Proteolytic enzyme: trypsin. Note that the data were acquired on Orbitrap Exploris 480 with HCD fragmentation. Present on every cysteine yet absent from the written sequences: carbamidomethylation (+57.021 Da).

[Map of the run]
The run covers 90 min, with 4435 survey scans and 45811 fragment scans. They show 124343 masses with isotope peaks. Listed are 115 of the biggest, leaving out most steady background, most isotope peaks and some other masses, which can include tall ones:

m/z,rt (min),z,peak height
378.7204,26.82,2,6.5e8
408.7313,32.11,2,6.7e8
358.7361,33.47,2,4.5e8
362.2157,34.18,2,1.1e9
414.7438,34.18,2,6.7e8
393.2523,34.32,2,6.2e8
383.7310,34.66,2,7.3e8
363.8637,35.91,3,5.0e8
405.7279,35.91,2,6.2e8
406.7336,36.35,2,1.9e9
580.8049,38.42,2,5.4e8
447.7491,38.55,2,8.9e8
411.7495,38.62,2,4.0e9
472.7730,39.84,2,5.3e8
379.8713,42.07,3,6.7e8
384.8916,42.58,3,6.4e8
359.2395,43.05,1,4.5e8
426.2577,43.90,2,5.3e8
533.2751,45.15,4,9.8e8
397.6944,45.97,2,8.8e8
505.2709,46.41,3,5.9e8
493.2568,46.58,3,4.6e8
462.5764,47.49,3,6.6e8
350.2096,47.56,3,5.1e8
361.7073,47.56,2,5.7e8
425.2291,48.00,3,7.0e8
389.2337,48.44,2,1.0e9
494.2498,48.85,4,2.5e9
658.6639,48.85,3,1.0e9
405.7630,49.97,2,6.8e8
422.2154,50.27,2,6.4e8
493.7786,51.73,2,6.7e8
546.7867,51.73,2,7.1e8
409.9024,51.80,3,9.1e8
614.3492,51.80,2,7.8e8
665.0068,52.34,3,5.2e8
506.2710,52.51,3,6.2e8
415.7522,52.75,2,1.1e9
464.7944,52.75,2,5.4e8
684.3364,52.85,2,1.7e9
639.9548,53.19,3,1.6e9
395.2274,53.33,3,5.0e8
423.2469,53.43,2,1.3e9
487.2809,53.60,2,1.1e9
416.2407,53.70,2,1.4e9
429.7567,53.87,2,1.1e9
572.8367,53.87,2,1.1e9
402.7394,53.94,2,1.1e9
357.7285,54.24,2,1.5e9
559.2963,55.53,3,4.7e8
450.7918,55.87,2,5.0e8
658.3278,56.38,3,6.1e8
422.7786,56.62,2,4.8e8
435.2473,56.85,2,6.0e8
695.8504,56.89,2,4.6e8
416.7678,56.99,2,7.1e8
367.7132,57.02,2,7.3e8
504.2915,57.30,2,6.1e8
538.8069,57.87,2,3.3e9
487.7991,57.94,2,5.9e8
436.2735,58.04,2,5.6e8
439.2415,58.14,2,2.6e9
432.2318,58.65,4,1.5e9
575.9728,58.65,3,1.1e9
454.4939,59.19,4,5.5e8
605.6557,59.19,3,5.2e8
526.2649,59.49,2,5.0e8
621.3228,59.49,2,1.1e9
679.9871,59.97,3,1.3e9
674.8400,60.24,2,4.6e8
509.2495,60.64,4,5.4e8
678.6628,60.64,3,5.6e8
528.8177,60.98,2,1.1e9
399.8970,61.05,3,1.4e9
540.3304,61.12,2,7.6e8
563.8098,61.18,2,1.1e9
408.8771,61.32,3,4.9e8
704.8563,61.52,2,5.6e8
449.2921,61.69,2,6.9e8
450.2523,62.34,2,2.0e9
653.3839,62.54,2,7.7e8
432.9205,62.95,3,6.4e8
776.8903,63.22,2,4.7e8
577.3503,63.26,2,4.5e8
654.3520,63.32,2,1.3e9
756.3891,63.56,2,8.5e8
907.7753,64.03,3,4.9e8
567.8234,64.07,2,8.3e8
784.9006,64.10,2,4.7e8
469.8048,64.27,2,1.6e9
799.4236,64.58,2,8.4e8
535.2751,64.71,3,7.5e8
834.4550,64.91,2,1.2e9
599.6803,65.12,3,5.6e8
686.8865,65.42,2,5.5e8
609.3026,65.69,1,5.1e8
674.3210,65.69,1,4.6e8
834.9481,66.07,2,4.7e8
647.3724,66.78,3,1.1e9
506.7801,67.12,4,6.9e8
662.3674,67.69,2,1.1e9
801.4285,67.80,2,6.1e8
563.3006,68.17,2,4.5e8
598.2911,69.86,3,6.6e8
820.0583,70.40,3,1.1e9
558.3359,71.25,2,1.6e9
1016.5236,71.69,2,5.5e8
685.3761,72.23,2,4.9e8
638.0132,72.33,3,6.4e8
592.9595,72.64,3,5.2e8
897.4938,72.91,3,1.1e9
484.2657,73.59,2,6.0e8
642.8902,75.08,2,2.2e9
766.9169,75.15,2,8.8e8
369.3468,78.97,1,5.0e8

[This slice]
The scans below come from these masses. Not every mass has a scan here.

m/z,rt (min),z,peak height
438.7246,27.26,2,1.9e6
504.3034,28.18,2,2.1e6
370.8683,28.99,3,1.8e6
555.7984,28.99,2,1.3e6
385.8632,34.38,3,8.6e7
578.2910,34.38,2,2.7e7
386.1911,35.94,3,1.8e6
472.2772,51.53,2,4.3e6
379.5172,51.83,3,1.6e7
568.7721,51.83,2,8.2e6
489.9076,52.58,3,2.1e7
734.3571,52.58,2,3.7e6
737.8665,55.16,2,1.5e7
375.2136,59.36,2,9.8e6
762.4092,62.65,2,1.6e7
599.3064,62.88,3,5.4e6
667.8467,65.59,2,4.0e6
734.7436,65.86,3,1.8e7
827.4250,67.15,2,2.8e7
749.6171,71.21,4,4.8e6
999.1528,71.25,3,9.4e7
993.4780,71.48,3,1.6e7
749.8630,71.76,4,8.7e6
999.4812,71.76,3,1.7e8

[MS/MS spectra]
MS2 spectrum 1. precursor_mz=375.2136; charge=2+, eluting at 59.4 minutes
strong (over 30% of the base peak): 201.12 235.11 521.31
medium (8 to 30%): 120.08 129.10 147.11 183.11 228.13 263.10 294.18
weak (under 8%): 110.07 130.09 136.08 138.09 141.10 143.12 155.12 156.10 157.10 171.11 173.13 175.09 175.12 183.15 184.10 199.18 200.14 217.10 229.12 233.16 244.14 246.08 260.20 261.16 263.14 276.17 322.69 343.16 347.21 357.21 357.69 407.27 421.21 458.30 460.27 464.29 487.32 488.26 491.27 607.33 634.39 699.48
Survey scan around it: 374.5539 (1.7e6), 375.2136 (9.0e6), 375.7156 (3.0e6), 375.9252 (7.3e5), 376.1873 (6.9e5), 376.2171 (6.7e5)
Putative peptide: DLGGIFK [99%]
Assignments:
- immonium F, 120.08
- y1-H2O, 129.10
- y1-NH3, 130.09
- internal LG-CO, 143.12
- y1, 147.11
- internal LG, 171.11
- a2, 201.12
- internal LGG, 228.13
- b2, 229.12
- y5++, 261.16
- y2-H2O, 276.17
- y2, 294.18
- b4, 343.16
- y3, 407.27
- y4, 464.29
- y5, 521.31
- y6, 634.39

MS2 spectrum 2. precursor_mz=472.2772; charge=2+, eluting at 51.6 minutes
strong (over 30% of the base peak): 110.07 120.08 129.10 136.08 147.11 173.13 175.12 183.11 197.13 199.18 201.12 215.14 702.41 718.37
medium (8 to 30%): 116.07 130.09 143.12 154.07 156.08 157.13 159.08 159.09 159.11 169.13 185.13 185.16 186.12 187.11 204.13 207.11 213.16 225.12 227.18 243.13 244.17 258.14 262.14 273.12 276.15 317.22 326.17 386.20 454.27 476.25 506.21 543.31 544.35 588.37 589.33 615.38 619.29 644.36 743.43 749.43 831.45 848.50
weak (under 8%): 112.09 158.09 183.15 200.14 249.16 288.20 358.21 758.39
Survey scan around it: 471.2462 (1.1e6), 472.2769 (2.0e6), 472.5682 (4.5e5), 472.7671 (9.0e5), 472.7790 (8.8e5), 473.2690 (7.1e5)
Putative peptide: none found

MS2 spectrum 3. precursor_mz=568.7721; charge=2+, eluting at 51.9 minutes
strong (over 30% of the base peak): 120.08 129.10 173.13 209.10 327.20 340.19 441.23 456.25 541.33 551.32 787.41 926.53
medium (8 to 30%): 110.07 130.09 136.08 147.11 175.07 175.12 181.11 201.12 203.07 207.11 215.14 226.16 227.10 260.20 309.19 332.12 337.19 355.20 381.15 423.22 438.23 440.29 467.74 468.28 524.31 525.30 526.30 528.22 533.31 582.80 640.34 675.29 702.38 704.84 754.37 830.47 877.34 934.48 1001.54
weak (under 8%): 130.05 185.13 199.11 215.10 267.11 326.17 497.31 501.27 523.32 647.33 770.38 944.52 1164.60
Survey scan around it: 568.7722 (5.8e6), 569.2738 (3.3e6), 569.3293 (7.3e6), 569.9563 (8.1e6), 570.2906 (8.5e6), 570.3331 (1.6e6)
Putative peptide: DSFFNHEIK [99%]
Assignments:
- immonium H, 110.07
- immonium F, 120.08
- y1-H2O, 129.10
- y1-NH3, 130.09
- y1, 147.11
- a2, 175.07
- b2, 203.07
- y2, 260.20
- b3-H2O, 332.12
- internal NHE, 381.15
- y7++, 467.74
- y4, 526.30
- internal FNHE, 528.22
- y5, 640.34
- y6-NH3, 770.38
- y6, 787.41
- b7, 877.34
- y7, 934.48

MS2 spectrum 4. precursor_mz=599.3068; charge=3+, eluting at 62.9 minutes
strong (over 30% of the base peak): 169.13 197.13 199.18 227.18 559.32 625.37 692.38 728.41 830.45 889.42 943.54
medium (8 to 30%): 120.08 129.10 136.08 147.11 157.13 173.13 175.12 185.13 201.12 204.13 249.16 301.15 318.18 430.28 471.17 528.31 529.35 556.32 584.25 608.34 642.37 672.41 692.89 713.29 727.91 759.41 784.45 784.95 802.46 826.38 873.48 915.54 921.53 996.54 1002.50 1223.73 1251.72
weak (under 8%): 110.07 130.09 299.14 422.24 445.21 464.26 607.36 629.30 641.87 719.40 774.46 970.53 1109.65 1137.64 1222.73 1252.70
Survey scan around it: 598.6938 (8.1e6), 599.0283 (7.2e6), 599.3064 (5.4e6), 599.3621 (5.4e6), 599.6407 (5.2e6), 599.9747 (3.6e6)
Putative peptide: SMHDLELPSNIEAIAR [90%]
Assignments:
- immonium H, 110.07
- y1, 175.12
- y4, 430.28
- b4, 471.17
- y5, 559.32
- b5, 584.25
- y6, 672.41
- b6, 713.29
- b7, 826.38
- y8, 873.48
- y9, 970.53

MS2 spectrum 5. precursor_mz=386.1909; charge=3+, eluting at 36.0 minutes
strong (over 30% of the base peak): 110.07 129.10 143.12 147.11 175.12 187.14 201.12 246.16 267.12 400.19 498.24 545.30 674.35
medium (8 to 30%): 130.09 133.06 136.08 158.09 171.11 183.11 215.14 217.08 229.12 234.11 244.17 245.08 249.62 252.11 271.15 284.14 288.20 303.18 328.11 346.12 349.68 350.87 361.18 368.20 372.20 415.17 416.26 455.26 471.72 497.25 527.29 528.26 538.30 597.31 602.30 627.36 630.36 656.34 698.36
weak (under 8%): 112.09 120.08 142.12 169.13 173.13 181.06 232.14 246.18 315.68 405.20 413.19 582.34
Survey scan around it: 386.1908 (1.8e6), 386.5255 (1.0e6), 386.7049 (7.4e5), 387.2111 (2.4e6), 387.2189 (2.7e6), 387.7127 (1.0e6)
Putative peptide: TIDETVHN(+0.98)AR [99%]
Assignments:
- immonium H, 110.07
- immonium R-NH3, 112.09
- y1-NH3, 158.09
- y1, 175.12
- a2, 187.14
- b2, 215.14
- y2, 246.16
- y4++, 249.62
- internal DET-H2O, 328.11
- internal DET, 346.12
- y6++, 349.68
- y3, 361.18
- y7-H2O++, 405.20
- y8++, 471.72
- y4, 498.24
- y9++, 528.26
- y5, 597.31
- y6, 698.36

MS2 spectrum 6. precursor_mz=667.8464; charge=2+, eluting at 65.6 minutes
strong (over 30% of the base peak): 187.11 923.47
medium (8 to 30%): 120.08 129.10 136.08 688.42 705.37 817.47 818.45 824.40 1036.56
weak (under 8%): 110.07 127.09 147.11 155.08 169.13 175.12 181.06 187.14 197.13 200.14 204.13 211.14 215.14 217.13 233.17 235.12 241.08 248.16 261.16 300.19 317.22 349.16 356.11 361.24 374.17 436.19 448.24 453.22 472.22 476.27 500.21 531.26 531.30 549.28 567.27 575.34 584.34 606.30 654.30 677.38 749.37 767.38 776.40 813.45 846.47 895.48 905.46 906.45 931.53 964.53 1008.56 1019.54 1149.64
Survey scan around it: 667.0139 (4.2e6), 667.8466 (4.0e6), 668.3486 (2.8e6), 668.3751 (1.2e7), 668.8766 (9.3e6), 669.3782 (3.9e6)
Putative peptide: ESGPFEIVDITK [99%]
Assignments:
- immonium F, 120.08
- y1-H2O, 129.10
- y1, 147.11
- y2, 248.16
- y3, 361.24
- y4, 476.27
- b5-H2O, 500.21
- y9++, 531.30
- y5, 575.34
- y6, 688.42
- y7, 817.47
- y8, 964.53

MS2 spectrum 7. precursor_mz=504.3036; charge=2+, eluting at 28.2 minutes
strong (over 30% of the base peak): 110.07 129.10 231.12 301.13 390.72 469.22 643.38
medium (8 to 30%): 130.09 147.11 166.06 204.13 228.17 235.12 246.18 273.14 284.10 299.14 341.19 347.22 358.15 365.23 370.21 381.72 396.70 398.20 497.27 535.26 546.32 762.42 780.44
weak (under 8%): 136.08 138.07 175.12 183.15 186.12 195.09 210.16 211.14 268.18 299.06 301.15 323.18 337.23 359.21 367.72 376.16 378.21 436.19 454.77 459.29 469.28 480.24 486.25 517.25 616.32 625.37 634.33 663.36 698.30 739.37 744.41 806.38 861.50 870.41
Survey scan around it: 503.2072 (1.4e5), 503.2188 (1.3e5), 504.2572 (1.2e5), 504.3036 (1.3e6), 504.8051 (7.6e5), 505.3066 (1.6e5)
Putative peptide: VKHPSNVVK [99%]
Assignments:
- immonium H, 110.07
- y1-H2O, 129.10
- y1-NH3, 130.09
- y1, 147.11
- b2-H2O, 210.16
- b2-NH3, 211.14
- b2, 228.17
- internal HP, 235.12
- y2, 246.18
- internal PSN, 299.14
- internal SNV, 301.15
- a3, 337.23
- b3-H2O, 347.22
- b3, 365.23
- b7++, 381.72
- y7++, 390.72
- internal PSNV, 398.20
- internal HPSN, 436.19
- y8++, 454.77
- y4, 459.29
- internal PSNVV, 497.27
- y5, 546.32
- y6-H2O, 625.37
- y6, 643.38
- b6, 663.36
- b7-H2O, 744.41
- b7, 762.42
- y7, 780.44
- b8, 861.50

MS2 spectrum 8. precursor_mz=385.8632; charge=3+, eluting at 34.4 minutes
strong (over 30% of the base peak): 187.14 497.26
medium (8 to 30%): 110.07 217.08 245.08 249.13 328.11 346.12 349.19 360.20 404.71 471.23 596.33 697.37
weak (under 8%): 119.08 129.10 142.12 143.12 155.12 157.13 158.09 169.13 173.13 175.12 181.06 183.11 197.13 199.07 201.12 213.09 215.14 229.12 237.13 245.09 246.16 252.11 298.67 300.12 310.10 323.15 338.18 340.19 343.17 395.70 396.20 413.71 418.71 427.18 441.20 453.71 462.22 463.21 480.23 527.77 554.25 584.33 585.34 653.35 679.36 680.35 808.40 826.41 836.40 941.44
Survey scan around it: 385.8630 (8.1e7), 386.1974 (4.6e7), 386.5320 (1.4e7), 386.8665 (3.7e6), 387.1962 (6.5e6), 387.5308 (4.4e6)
Against scan 5, the neutral mass is about 0.98 Da lighter. The peaks in common include scan 5's b2, y1 and y2. Moved by the same mass, divided by the ion's charge: that scan's y3 to 360.20, y4 to 497.26, y4++ to 249.13, y5 to 596.33, y6 to 697.37.
Putative peptide: TIDETVHNAR [99%]
Assignments:
- immonium H, 110.07
- y1-NH3, 158.09
- internal TV-CO, 173.13
- y1, 175.12
- internal TV-H2O, 183.11
- a2, 187.14
- b2-H2O, 197.13
- internal TV, 201.12
- b2, 215.14
- internal DE-CO, 217.08
- internal ID, 229.12
- internal VH, 237.13
- internal DE, 245.08
- y2, 246.16
- y4++, 249.13
- internal HN, 252.11
- y5++, 298.67
- internal HNA, 323.15
- internal DET-H2O, 328.11
- internal TVH, 338.18
- y6-H2O++, 340.19
- y3-NH3, 343.17
- internal DET, 346.12
- y6++, 349.19
- y3, 360.20
- y7-H2O++, 404.71
- y7++, 413.71
- b4-H2O, 441.20
- y8-H2O++, 462.22
- y8++, 471.23
- y4-NH3, 480.23
- y4, 497.26
- y9++, 527.77
- y5, 596.33
- y6-H2O, 679.36
- y6-NH3, 680.35
- y6, 697.37
- y7-H2O, 808.40
- y7, 826.41
- y8, 941.44

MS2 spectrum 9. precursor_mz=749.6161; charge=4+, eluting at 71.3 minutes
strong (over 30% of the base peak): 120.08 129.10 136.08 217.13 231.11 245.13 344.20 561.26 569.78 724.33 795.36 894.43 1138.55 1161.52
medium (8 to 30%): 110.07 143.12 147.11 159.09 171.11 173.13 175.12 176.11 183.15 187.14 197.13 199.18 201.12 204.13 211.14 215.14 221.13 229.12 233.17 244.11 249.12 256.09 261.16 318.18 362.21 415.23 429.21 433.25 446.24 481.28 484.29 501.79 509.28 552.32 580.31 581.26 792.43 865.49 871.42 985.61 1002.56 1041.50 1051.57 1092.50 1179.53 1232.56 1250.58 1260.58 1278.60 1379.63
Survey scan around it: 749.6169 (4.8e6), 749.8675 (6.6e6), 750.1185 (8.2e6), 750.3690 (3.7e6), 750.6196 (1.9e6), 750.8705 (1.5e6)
Putative peptide: FTLFAPDEAVAHGDTVSVPFVAYDQNGK [99%]
Assignments:
- immonium H, 110.07
- immonium F, 120.08
- y1-H2O, 129.10
- immonium Y, 136.08
- internal AV-CO, 143.12
- y1, 147.11
- internal AV, 171.11
- internal TV-CO, 173.13
- internal TL-CO, 187.14
- internal VP, 197.13
- internal TV, 201.12
- y2, 204.13
- internal TL, 215.14
- internal PF-CO, 217.13
- a2, 221.13
- b2-H2O, 231.11
- internal LF-CO, 233.17
- internal PF, 245.13
- b2, 249.12
- internal LF, 261.16
- y3, 318.18
- b3-H2O, 344.20
- b3, 362.21
- internal PFVA, 415.23
- y4-NH3, 429.21
- internal TLFA, 433.25
- y4, 446.24
- a4, 481.28
- b4, 509.28
- a5, 552.32
- y5, 561.26
- y10++, 569.78
- b5, 580.31
- y6, 724.33
- y7, 795.36
- y8, 894.43
- y9, 1041.50
- y10, 1138.55

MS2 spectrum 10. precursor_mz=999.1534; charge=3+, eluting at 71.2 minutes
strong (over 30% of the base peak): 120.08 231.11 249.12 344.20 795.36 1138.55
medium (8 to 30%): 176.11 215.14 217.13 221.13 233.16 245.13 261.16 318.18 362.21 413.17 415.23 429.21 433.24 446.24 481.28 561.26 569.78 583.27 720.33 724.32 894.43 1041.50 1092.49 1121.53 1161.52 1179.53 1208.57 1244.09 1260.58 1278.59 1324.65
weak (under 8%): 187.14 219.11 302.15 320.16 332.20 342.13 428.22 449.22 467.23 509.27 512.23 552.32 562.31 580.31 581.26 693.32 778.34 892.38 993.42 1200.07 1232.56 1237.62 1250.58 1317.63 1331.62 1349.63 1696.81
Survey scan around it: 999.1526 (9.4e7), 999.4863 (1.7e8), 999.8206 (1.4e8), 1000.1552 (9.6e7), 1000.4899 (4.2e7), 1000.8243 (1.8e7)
Same neutral mass as scan 9, in a different charge state and at about the same time. The peaks in common include scan 9's y4, y5, y6, y7, y8, y9, y10 and y10++.
Putative peptide: FTLFAPDEAVAHGDTVSVPFVAYDQNGK [99%]
Assignments:
- immonium F, 120.08
- internal TL-CO, 187.14
- internal TL, 215.14
- internal PF-CO, 217.13
- internal FA, 219.11
- a2, 221.13
- b2-H2O, 231.11
- internal LF-CO, 233.16
- internal PF, 245.13
- b2, 249.12
- internal LF, 261.16
- y3, 318.18
- internal LFA, 332.20
- internal PDE, 342.13
- b3-H2O, 344.20
- b3, 362.21
- internal APDE, 413.17
- internal PFVA, 415.23
- y4-H2O, 428.22
- y4-NH3, 429.21
- internal TLFA, 433.24
- y4, 446.24
- a4, 481.28
- b4, 509.27
- internal PDEAV, 512.23
- a5, 552.32
- y5, 561.26
- y10++, 569.78
- b5, 580.31
- internal PDEAVA, 583.27
- internal PFVAYD, 693.32
- y6, 724.32
- y7-NH3, 778.34
- y7, 795.36
- y8, 894.43
- y9, 1041.50
- y10-NH3, 1121.53
- y10, 1138.55
- y23-NH3++, 1200.07
- y23++, 1208.57
- y11, 1237.62
- y24++, 1244.09
- y25++, 1317.63
- y12, 1324.65
- y16, 1696.81

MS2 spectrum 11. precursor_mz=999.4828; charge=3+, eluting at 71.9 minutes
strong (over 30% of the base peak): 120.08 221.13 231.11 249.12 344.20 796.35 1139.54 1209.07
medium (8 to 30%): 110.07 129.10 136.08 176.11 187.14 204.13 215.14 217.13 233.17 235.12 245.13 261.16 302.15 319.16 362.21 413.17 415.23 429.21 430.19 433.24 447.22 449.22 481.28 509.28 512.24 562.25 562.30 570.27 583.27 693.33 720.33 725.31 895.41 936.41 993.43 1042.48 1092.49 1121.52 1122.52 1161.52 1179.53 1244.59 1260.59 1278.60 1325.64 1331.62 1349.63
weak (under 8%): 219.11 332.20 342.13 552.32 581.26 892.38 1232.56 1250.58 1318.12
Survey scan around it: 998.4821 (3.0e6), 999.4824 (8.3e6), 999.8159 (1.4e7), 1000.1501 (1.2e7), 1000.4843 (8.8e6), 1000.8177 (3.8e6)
Compared with scan 10, this peptide measures about 0.99 Da heavier. Shared peaks include that scan's b2, b3 and b4. Shifted by that mass: scan 10's y3 to 319.16, y4 to 447.22, y5 to 562.25, y6 to 725.31, y7 to 796.35.
Putative peptide: FTLFAPDEAVAHGDTVSVPFVAYDQN(+0.98)GK [99%]
Assignments:
- immonium H, 110.07
- immonium F, 120.08
- y1-H2O, 129.10
- immonium Y, 136.08
- internal TL-CO, 187.14
- y2, 204.13
- internal TL, 215.14
- internal PF-CO, 217.13
- internal FA, 219.11
- a2, 221.13
- b2-H2O, 231.11
- internal LF-CO, 233.17
- internal PF, 245.13
- b2, 249.12
- internal LF, 261.16
- y3, 319.16
- internal LFA, 332.20
- internal PDE, 342.13
- b3-H2O, 344.20
- b3, 362.21
- internal APDE, 413.17
- internal PFVA, 415.23
- y4-H2O, 429.21
- y4-NH3, 430.19
- internal TLFA, 433.24
- y4, 447.22
- a4, 481.28
- b4, 509.28
- internal PDEAV, 512.24
- y5, 562.25
- b5-H2O, 562.30
- y10++, 570.27
- internal PDEAVA, 583.27
- internal PFVAYD, 693.33
- y6, 725.31
- y7, 796.35
- y8, 895.41
- y9, 1042.48
- y10-H2O, 1121.52
- y10-NH3, 1122.52
- y10, 1139.54
- y23++, 1209.07
- y24++, 1244.59
- y25++, 1318.12
- y12, 1325.64

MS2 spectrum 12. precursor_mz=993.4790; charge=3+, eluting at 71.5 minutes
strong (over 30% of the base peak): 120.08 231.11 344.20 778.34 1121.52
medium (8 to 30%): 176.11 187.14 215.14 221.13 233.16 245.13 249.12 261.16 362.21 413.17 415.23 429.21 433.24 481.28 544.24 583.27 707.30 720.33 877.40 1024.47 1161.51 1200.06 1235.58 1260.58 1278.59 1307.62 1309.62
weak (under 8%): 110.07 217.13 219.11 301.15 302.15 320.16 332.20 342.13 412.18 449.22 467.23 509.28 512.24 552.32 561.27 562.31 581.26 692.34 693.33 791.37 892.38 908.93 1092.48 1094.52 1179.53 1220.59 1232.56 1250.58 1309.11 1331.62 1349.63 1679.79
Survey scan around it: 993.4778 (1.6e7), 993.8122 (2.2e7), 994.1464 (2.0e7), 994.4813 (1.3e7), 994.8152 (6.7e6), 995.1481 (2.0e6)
Compared with scan 9, the neutral mass is about 17.02 Da lighter. Recurring here: scan 9's b2, b3 and b4. Moved by the same mass: that scan's y3 to 301.15, y4 to 429.21, y5 to 544.24, y6 to 707.30, y7 to 778.34.
Putative peptide: FTLFAPDEAVAHGDTVSVPFVAYDQN(-17.03)GK [70%] or another sequence or form [30%]
Assignments:
- immonium H, 110.07
- immonium F, 120.08
- internal TL-CO, 187.14
- internal TL, 215.14
- internal PF-CO, 217.13
- internal FA, 219.11
- a2, 221.13
- b2-H2O, 231.11
- internal LF-CO, 233.16
- internal PF, 245.13
- b2, 249.12
- internal LF, 261.16
- y3, 301.15
- internal LFA, 332.20
- internal PDE, 342.13
- b3-H2O, 344.20
- b3, 362.21
- y4-NH3, 412.18
- internal APDE, 413.17
- internal PFVA, 415.23
- y4, 429.21
- internal TLFA, 433.24
- a4, 481.28
- b4, 509.28
- internal PDEAV, 512.24
- y5, 544.24
- y10++, 561.27
- b5-H2O, 562.31
- internal PDEAVA, 583.27
- internal PFVAYD, 693.33
- y6, 707.30
- y7, 778.34
- y8, 877.40
- y17++, 908.93
- y9, 1024.47
- y10, 1121.52
- y23++, 1200.06
- y11, 1220.59
- y24++, 1235.58
- y12, 1307.62
- y25++, 1309.11
- y25++ M+1, 1309.62
- y16, 1679.79

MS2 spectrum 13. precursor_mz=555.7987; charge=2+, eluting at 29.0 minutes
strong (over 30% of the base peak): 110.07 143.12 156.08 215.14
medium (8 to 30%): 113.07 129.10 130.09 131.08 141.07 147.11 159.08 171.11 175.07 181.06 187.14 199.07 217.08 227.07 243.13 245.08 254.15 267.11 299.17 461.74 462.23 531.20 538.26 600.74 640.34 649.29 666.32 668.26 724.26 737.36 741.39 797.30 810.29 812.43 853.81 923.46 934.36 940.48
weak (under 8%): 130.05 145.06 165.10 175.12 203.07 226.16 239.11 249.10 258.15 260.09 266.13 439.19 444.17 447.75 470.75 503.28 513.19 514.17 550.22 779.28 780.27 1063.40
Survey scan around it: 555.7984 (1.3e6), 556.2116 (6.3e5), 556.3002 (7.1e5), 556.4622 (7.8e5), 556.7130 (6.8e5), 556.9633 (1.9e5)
Putative peptide: AVQATHEVQK [99%]
Assignments:
- immonium H, 110.07
- y1-H2O, 129.10
- y1-NH3, 130.09
- a2, 143.12
- y1, 147.11
- b2, 171.11
- y2-NH3, 258.15
- b3, 299.17
- internal ATHE, 439.19
- y8-H2O++, 461.74
- y8-NH3++, 462.23
- y8++, 470.75
- y4, 503.28
- y5, 640.34
- b7, 737.36
- y6, 741.39
- y7, 812.43
- y8-NH3, 923.46
- y8, 940.48

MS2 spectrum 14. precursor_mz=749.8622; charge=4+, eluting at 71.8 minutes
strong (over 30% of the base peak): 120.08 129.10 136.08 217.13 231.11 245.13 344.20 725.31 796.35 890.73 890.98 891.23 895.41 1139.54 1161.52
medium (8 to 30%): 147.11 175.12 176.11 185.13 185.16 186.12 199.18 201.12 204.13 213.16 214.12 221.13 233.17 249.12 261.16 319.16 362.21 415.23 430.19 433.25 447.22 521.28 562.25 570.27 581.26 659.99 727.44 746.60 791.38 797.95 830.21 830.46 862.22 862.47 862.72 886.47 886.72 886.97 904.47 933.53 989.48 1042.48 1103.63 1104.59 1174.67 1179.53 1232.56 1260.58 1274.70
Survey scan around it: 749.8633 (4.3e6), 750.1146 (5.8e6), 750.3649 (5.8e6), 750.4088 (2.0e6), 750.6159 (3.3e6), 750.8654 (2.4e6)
Same neutral mass as scan 11, at another charge and at about the same time. Recurring here: that scan's y4, y5, y6, y7, y8, y9, y10 and y10++.
Putative peptide: FTLFAPDEAVAHGDTVSVPFVAYDQN(+0.98)GK [90%]
Assignments:
- immonium F, 120.08
- y1-H2O, 129.10
- immonium Y, 136.08
- y1, 147.11
- y2-H2O, 186.12
- y2, 204.13
- a2, 221.13
- b2-H2O, 231.11
- b2, 249.12
- y3, 319.16
- b3-H2O, 344.20
- b3, 362.21
- internal PFVA, 415.23
- y4-NH3, 430.19
- internal TLFA, 433.25
- y4, 447.22
- y5, 562.25
- y10++, 570.27
- y6, 725.31
- y7, 796.35
- y8, 895.41
- y9, 1042.48
- y10, 1139.54

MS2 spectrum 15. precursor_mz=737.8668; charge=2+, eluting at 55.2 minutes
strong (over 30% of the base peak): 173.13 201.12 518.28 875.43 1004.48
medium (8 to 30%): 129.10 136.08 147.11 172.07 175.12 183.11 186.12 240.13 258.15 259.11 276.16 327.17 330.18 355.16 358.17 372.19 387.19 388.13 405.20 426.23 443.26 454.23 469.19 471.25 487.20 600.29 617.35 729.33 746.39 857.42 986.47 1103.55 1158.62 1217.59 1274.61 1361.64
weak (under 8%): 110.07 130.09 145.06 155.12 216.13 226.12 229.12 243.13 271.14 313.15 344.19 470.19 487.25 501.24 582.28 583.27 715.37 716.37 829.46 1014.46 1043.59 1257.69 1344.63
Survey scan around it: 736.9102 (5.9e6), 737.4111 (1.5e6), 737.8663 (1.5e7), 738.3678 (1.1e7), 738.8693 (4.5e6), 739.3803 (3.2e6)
Putative peptide: LSGNVEEEVLEEK [99%]
Assignments:
- y1-H2O, 129.10
- y1-NH3, 130.09
- internal SG, 145.06
- y1, 147.11
- internal GN, 172.07
- a2, 173.13
- b2-H2O, 183.11
- b2, 201.12
- internal VE, 229.12
- b3-H2O, 240.13
- internal LE, 243.13
- b3, 258.15
- internal SGN, 259.11
- internal GNV, 271.14
- y2, 276.16
- a4, 344.19
- b4-NH3, 355.16
- internal SGNV, 358.17
- b4, 372.19
- y3-H2O, 387.19
- internal EEE, 388.13
- y3, 405.20
- a5, 443.26
- b5-NH3, 454.23
- b5, 471.25
- internal VEEE, 487.20
- y4, 518.28
- b6-NH3, 583.27
- y5, 617.35
- y6, 746.39
- y7-H2O, 857.42
- y7, 875.43
- y8-H2O, 986.47
- y8, 1004.48
- y9, 1103.55
- y10, 1217.59
- y11, 1274.61
- y12-NH3, 1344.63
- y12, 1361.64

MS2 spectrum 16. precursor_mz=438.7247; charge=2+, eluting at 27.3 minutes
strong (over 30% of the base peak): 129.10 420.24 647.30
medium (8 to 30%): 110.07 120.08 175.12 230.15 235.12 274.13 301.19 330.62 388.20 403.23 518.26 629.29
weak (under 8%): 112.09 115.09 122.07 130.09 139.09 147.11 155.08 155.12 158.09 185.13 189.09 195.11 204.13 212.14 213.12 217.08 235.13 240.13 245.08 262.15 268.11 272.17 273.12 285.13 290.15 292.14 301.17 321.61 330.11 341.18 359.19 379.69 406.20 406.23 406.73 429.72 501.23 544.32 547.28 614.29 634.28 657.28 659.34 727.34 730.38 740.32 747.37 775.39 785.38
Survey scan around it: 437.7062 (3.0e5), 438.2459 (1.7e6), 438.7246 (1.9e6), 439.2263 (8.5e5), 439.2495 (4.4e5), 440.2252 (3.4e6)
Putative peptide: TKEDIDR [99%]
Assignments:
- immonium R-NH3, 112.09
- y1-NH3, 158.09
- y1, 175.12
- b2-H2O, 212.14
- b2-NH3, 213.12
- internal ED-CO, 217.08
- b2, 230.15
- internal ED, 245.08
- y2-NH3, 273.12
- y2, 290.15
- b3-H2O, 341.18
- b3, 359.19
- y6-NH3++, 379.69
- y6++, 388.20
- y3, 403.23
- parent-H2O++, 429.72
- y4-NH3, 501.23
- y4, 518.26
- y5-H2O, 629.29
- y5, 647.30
- y6, 775.39

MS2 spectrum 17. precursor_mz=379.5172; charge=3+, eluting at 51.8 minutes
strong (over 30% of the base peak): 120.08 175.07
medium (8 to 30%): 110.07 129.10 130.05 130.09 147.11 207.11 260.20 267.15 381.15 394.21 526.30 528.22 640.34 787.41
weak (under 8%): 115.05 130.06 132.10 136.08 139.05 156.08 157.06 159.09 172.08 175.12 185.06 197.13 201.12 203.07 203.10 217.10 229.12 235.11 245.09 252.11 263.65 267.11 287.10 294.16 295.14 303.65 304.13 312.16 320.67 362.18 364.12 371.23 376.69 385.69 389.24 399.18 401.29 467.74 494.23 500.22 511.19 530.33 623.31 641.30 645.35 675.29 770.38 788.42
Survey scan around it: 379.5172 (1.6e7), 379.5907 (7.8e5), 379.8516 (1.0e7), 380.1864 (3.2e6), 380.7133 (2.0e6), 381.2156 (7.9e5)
Same neutral mass as scan 3, at another charge and at about the same time. The peaks in common include that scan's b2, y1, y2, y4, y5, y6 and y7++.
Putative peptide: DSFFNHEIK [99%]
Assignments:
- immonium H, 110.07
- immonium F, 120.08
- y1-H2O, 129.10
- y1-NH3, 130.09
- y1, 147.11
- a2, 175.07
- b2-H2O, 185.06
- b2, 203.07
- internal SF-CO, 207.11
- internal SF-H2O, 217.10
- internal SF, 235.11
- internal NH, 252.11
- y2, 260.20
- y4++, 263.65
- internal HE, 267.11
- internal FF-CO, 267.15
- internal FF, 295.14
- y5-NH3++, 312.16
- y5++, 320.67
- y3-H2O, 371.23
- internal NHE, 381.15
- y6-NH3++, 385.69
- y3, 389.24
- y6++, 394.21
- internal FNH, 399.18
- y7++, 467.74
- internal NHEI, 494.23
- y4, 526.30
- internal FNHE, 528.22
- y5-NH3, 623.31
- y5, 640.34
- y6-NH3, 770.38
- y6, 787.41

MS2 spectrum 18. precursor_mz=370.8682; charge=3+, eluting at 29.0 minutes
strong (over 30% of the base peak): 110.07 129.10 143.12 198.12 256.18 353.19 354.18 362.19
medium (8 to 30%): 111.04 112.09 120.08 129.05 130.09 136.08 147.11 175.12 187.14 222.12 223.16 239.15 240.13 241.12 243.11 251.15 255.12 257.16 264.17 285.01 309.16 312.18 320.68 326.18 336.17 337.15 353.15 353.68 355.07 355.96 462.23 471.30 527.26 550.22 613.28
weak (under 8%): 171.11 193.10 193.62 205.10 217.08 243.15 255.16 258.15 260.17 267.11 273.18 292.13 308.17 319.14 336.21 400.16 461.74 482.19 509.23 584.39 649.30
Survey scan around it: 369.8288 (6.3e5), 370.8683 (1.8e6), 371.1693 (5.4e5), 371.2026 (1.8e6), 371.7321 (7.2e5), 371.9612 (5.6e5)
Putative peptide: AVQATHEVQK [90%]
Assignments:
- immonium H, 110.07
- y1-H2O, 129.10
- y1-NH3, 130.09
- a2, 143.12
- y1, 147.11
- b2, 171.11
- y2-H2O, 257.16
- y2-NH3, 258.15
- y5++, 320.68
- y6-H2O++, 362.19
- y8-H2O++, 461.74
- y8-NH3++, 462.23

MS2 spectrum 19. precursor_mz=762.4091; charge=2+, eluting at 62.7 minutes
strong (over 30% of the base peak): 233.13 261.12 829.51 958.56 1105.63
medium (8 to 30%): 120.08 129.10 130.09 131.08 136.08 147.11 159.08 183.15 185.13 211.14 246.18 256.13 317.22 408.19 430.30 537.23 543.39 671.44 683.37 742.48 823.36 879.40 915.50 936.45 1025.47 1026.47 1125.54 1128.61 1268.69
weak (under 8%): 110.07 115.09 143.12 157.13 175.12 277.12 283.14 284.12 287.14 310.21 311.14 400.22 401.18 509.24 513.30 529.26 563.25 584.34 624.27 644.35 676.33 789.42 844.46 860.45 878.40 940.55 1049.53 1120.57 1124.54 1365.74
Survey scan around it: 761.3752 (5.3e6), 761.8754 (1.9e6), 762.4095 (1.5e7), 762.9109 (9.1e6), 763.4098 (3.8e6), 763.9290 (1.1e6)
Putative peptide: SAPYFESAQIIAVK [99%]
Assignments:
- immonium F, 120.08
- y1-H2O, 129.10
- y1-NH3, 130.09
- a2, 131.08
- immonium Y, 136.08
- y1, 147.11
- internal IA-CO, 157.13
- b2, 159.08
- internal IA, 185.13
- internal PY-CO, 233.13
- y2, 246.18
- b3, 256.13
- internal PY, 261.12
- internal FE, 277.12
- internal YF-CO, 283.14
- internal SAQ, 287.14
- internal YF, 311.14
- y3, 317.22
- internal SAQI, 400.22
- b4-H2O, 401.18
- internal PYF, 408.19
- y4, 430.30
- internal PYFE, 537.23
- y5, 543.39
- internal PYFES, 624.27
- y6, 671.44
- y12++, 683.37
- y7, 742.48
- y8, 829.51
- y9-H2O, 940.55
- y9, 958.56
- y10, 1105.63
- y11, 1268.69
- y12, 1365.74

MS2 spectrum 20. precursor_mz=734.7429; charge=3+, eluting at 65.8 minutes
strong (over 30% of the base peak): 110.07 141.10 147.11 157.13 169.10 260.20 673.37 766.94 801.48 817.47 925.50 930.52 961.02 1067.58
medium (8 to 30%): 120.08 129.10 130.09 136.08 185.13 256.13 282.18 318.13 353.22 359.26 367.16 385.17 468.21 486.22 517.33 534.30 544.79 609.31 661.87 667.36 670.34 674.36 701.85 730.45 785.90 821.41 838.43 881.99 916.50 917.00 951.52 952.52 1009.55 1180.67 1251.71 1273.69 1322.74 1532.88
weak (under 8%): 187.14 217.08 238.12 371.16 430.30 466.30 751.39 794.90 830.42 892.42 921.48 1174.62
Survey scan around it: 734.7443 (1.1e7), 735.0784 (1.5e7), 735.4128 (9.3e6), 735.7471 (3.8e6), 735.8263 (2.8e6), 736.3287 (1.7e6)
Putative peptide: LAPASETPLAALHEAGGVSAVLK [99%]
Assignments:
- immonium H, 110.07
- y1-H2O, 129.10
- y1-NH3, 130.09
- internal AP-CO, 141.10
- y1, 147.11
- a2, 157.13
- internal AP, 169.10
- b2, 185.13
- internal SE, 217.08
- internal PAS-H2O, 238.12
- internal PAS, 256.13
- y2, 260.20
- b3, 282.18
- internal SET, 318.13
- b4, 353.22
- y3, 359.26
- internal PASE, 385.17
- y4, 430.30
- internal PLAAL, 466.30
- internal PASET, 486.22
- y5, 517.33
- y11++, 534.30
- y14++, 661.87
- b7, 670.34
- y21+++, 673.37
- y8, 730.45
- y16++, 766.94
- y9, 801.48
- y17++, 817.47
- y18++, 881.99
- y19-H2O++, 916.50
- y19-NH3++, 917.00
- y19++, 925.50
- y10, 930.52
- b10, 951.52
- y20++, 961.02
- y21++, 1009.55
- y11, 1067.58
- y12, 1180.67
- y13, 1251.71
- y14, 1322.74
- y16, 1532.88

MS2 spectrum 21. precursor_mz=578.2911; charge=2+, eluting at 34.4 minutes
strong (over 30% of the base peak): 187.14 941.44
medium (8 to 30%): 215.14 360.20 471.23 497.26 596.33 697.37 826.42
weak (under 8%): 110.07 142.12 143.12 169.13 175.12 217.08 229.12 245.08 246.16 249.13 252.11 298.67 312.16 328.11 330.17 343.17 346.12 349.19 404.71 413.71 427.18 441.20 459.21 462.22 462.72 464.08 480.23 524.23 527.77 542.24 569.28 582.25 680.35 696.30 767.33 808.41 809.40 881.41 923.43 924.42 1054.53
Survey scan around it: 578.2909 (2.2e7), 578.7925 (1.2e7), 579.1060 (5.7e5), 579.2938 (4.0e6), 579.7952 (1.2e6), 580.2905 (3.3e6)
Same neutral mass as scan 8, in a different charge state and at about the same time. The peaks in common include that scan's y5++, y6, y6++, y7, y7++, y8, y8++ and y9++.
Putative peptide: TIDETVHNAR [99%]
Assignments:
- immonium H, 110.07
- y1, 175.12
- a2, 187.14
- b2, 215.14
- internal DE-CO, 217.08
- internal ID, 229.12
- internal DE, 245.08
- y2, 246.16
- internal HN, 252.11
- y5++, 298.67
- b3-H2O, 312.16
- internal DET-H2O, 328.11
- b3, 330.17
- y3-NH3, 343.17
- internal DET, 346.12
- y6++, 349.19
- y3, 360.20
- y7-H2O++, 404.71
- y7++, 413.71
- b4-H2O, 441.20
- b4, 459.21
- y8-H2O++, 462.22
- y8-NH3++, 462.72
- y8++, 471.23
- y4-NH3, 480.23
- y4, 497.26
- y9++, 527.77
- b5-H2O, 542.24
- parent-H2O++, 569.28
- y5, 596.33
- y6-NH3, 680.35
- y6, 697.37
- y7-H2O, 808.41
- y7-NH3, 809.40
- y7, 826.42
- y8-H2O, 923.43
- y8-NH3, 924.42
- y8, 941.44
- y9, 1054.53

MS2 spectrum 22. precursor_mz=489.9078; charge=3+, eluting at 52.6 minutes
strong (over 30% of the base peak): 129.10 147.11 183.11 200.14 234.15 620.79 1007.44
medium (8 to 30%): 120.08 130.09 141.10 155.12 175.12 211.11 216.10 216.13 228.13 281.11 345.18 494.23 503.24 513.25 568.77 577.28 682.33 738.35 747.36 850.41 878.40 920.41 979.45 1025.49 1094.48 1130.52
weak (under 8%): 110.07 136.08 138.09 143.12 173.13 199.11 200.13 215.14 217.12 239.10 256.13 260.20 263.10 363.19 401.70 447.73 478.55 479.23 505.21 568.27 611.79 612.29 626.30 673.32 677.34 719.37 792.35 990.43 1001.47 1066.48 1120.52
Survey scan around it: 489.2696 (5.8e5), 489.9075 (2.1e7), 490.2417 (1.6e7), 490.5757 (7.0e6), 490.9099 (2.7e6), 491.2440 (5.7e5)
Putative peptide: NLSQMRPFMESK [99%]
Assignments:
- immonium F, 120.08
- y1-H2O, 129.10
- y1-NH3, 130.09
- y1, 147.11
- a2, 200.14
- b2-NH3, 211.11
- internal SQ, 216.10
- y2-H2O, 216.13
- y2-NH3, 217.12
- b2, 228.13
- y2, 234.15
- y4-NH3++, 239.10
- y3-H2O, 345.18
- y3, 363.19
- y7++, 447.73
- y4, 494.23
- internal SQMR, 503.24
- internal PFME, 505.21
- y8++, 513.25
- y9-H2O++, 568.27
- y9-NH3++, 568.77
- y9++, 577.28
- y10-H2O++, 611.79
- y10-H2O++ M+1, 612.29
- y10++, 620.79
- y11++, 677.34
- y6, 738.35
- y8, 1025.49

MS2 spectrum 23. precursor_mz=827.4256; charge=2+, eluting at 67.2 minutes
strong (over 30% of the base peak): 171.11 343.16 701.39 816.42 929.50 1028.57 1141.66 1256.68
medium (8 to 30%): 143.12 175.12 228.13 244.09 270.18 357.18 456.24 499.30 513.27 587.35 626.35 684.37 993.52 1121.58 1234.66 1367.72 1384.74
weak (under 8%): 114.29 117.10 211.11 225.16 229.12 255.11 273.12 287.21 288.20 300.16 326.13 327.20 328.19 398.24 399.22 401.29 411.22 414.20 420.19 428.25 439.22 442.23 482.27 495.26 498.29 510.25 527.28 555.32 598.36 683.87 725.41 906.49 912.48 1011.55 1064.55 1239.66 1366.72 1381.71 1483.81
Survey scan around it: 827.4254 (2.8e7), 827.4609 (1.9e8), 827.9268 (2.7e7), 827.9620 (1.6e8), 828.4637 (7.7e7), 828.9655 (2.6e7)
Putative peptide: GSQFIGASYMIPNIR [90%]
Assignments:
- y1, 175.12
- b3-H2O, 255.11
- b3, 273.12
- y2, 288.20
- b4, 420.19
- y4-NH3, 482.27
- y4, 499.30
- y7, 906.49
- y8, 993.52
- y9, 1064.55
- y10, 1121.58
- y11, 1234.66
Another precursor seems to contribute: AVVQDIVLDNGELLR/2 at m/z 827.46, with b2 171.11, b3 270.18, b4 398.24, y3 401.29, b5 513.27, y5 587.35, b6 626.35, y6 701.39, b7 725.41, y7 816.42, y8 929.50, y9 1028.57, y10 1141.66, y11 1256.68, b13 1366.72, y12 1384.74, y13 1483.81

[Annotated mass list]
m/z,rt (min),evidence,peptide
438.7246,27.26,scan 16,TKEDIDR
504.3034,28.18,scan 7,VKHPSNVVK
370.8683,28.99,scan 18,AVQATHEVQK
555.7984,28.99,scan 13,AVQATHEVQK
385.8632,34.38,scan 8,TIDETVHNAR
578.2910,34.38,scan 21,TIDETVHNAR
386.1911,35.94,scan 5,TIDETVHN(+0.98)AR
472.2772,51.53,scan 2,no label
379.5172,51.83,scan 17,DSFFNHEIK
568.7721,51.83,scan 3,DSFFNHEIK
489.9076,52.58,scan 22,NLSQMRPFMESK
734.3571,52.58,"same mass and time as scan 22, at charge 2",NLSQMRPFMESK
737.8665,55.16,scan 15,LSGNVEEEVLEEK
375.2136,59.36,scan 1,DLGGIFK
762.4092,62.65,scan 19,SAPYFESAQIIAVK
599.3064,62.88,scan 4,SMHDLELPSNIEAIAR
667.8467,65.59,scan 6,ESGPFEIVDITK
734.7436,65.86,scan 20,LAPASETPLAALHEAGGVSAVLK
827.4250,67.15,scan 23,GSQFIGASYMIPNIR
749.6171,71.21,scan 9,FTLFAPDEAVAHGDTVSVPFVAYDQNGK
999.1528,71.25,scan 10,FTLFAPDEAVAHGDTVSVPFVAYDQNGK
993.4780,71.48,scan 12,FTLFAPDEAVAHGDTVSVPFVAYDQN(-17.03)GK (uncertain)
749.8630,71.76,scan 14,FTLFAPDEAVAHGDTVSVPFVAYDQN(+0.98)GK
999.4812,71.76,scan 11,FTLFAPDEAVAHGDTVSVPFVAYDQN(+0.98)GK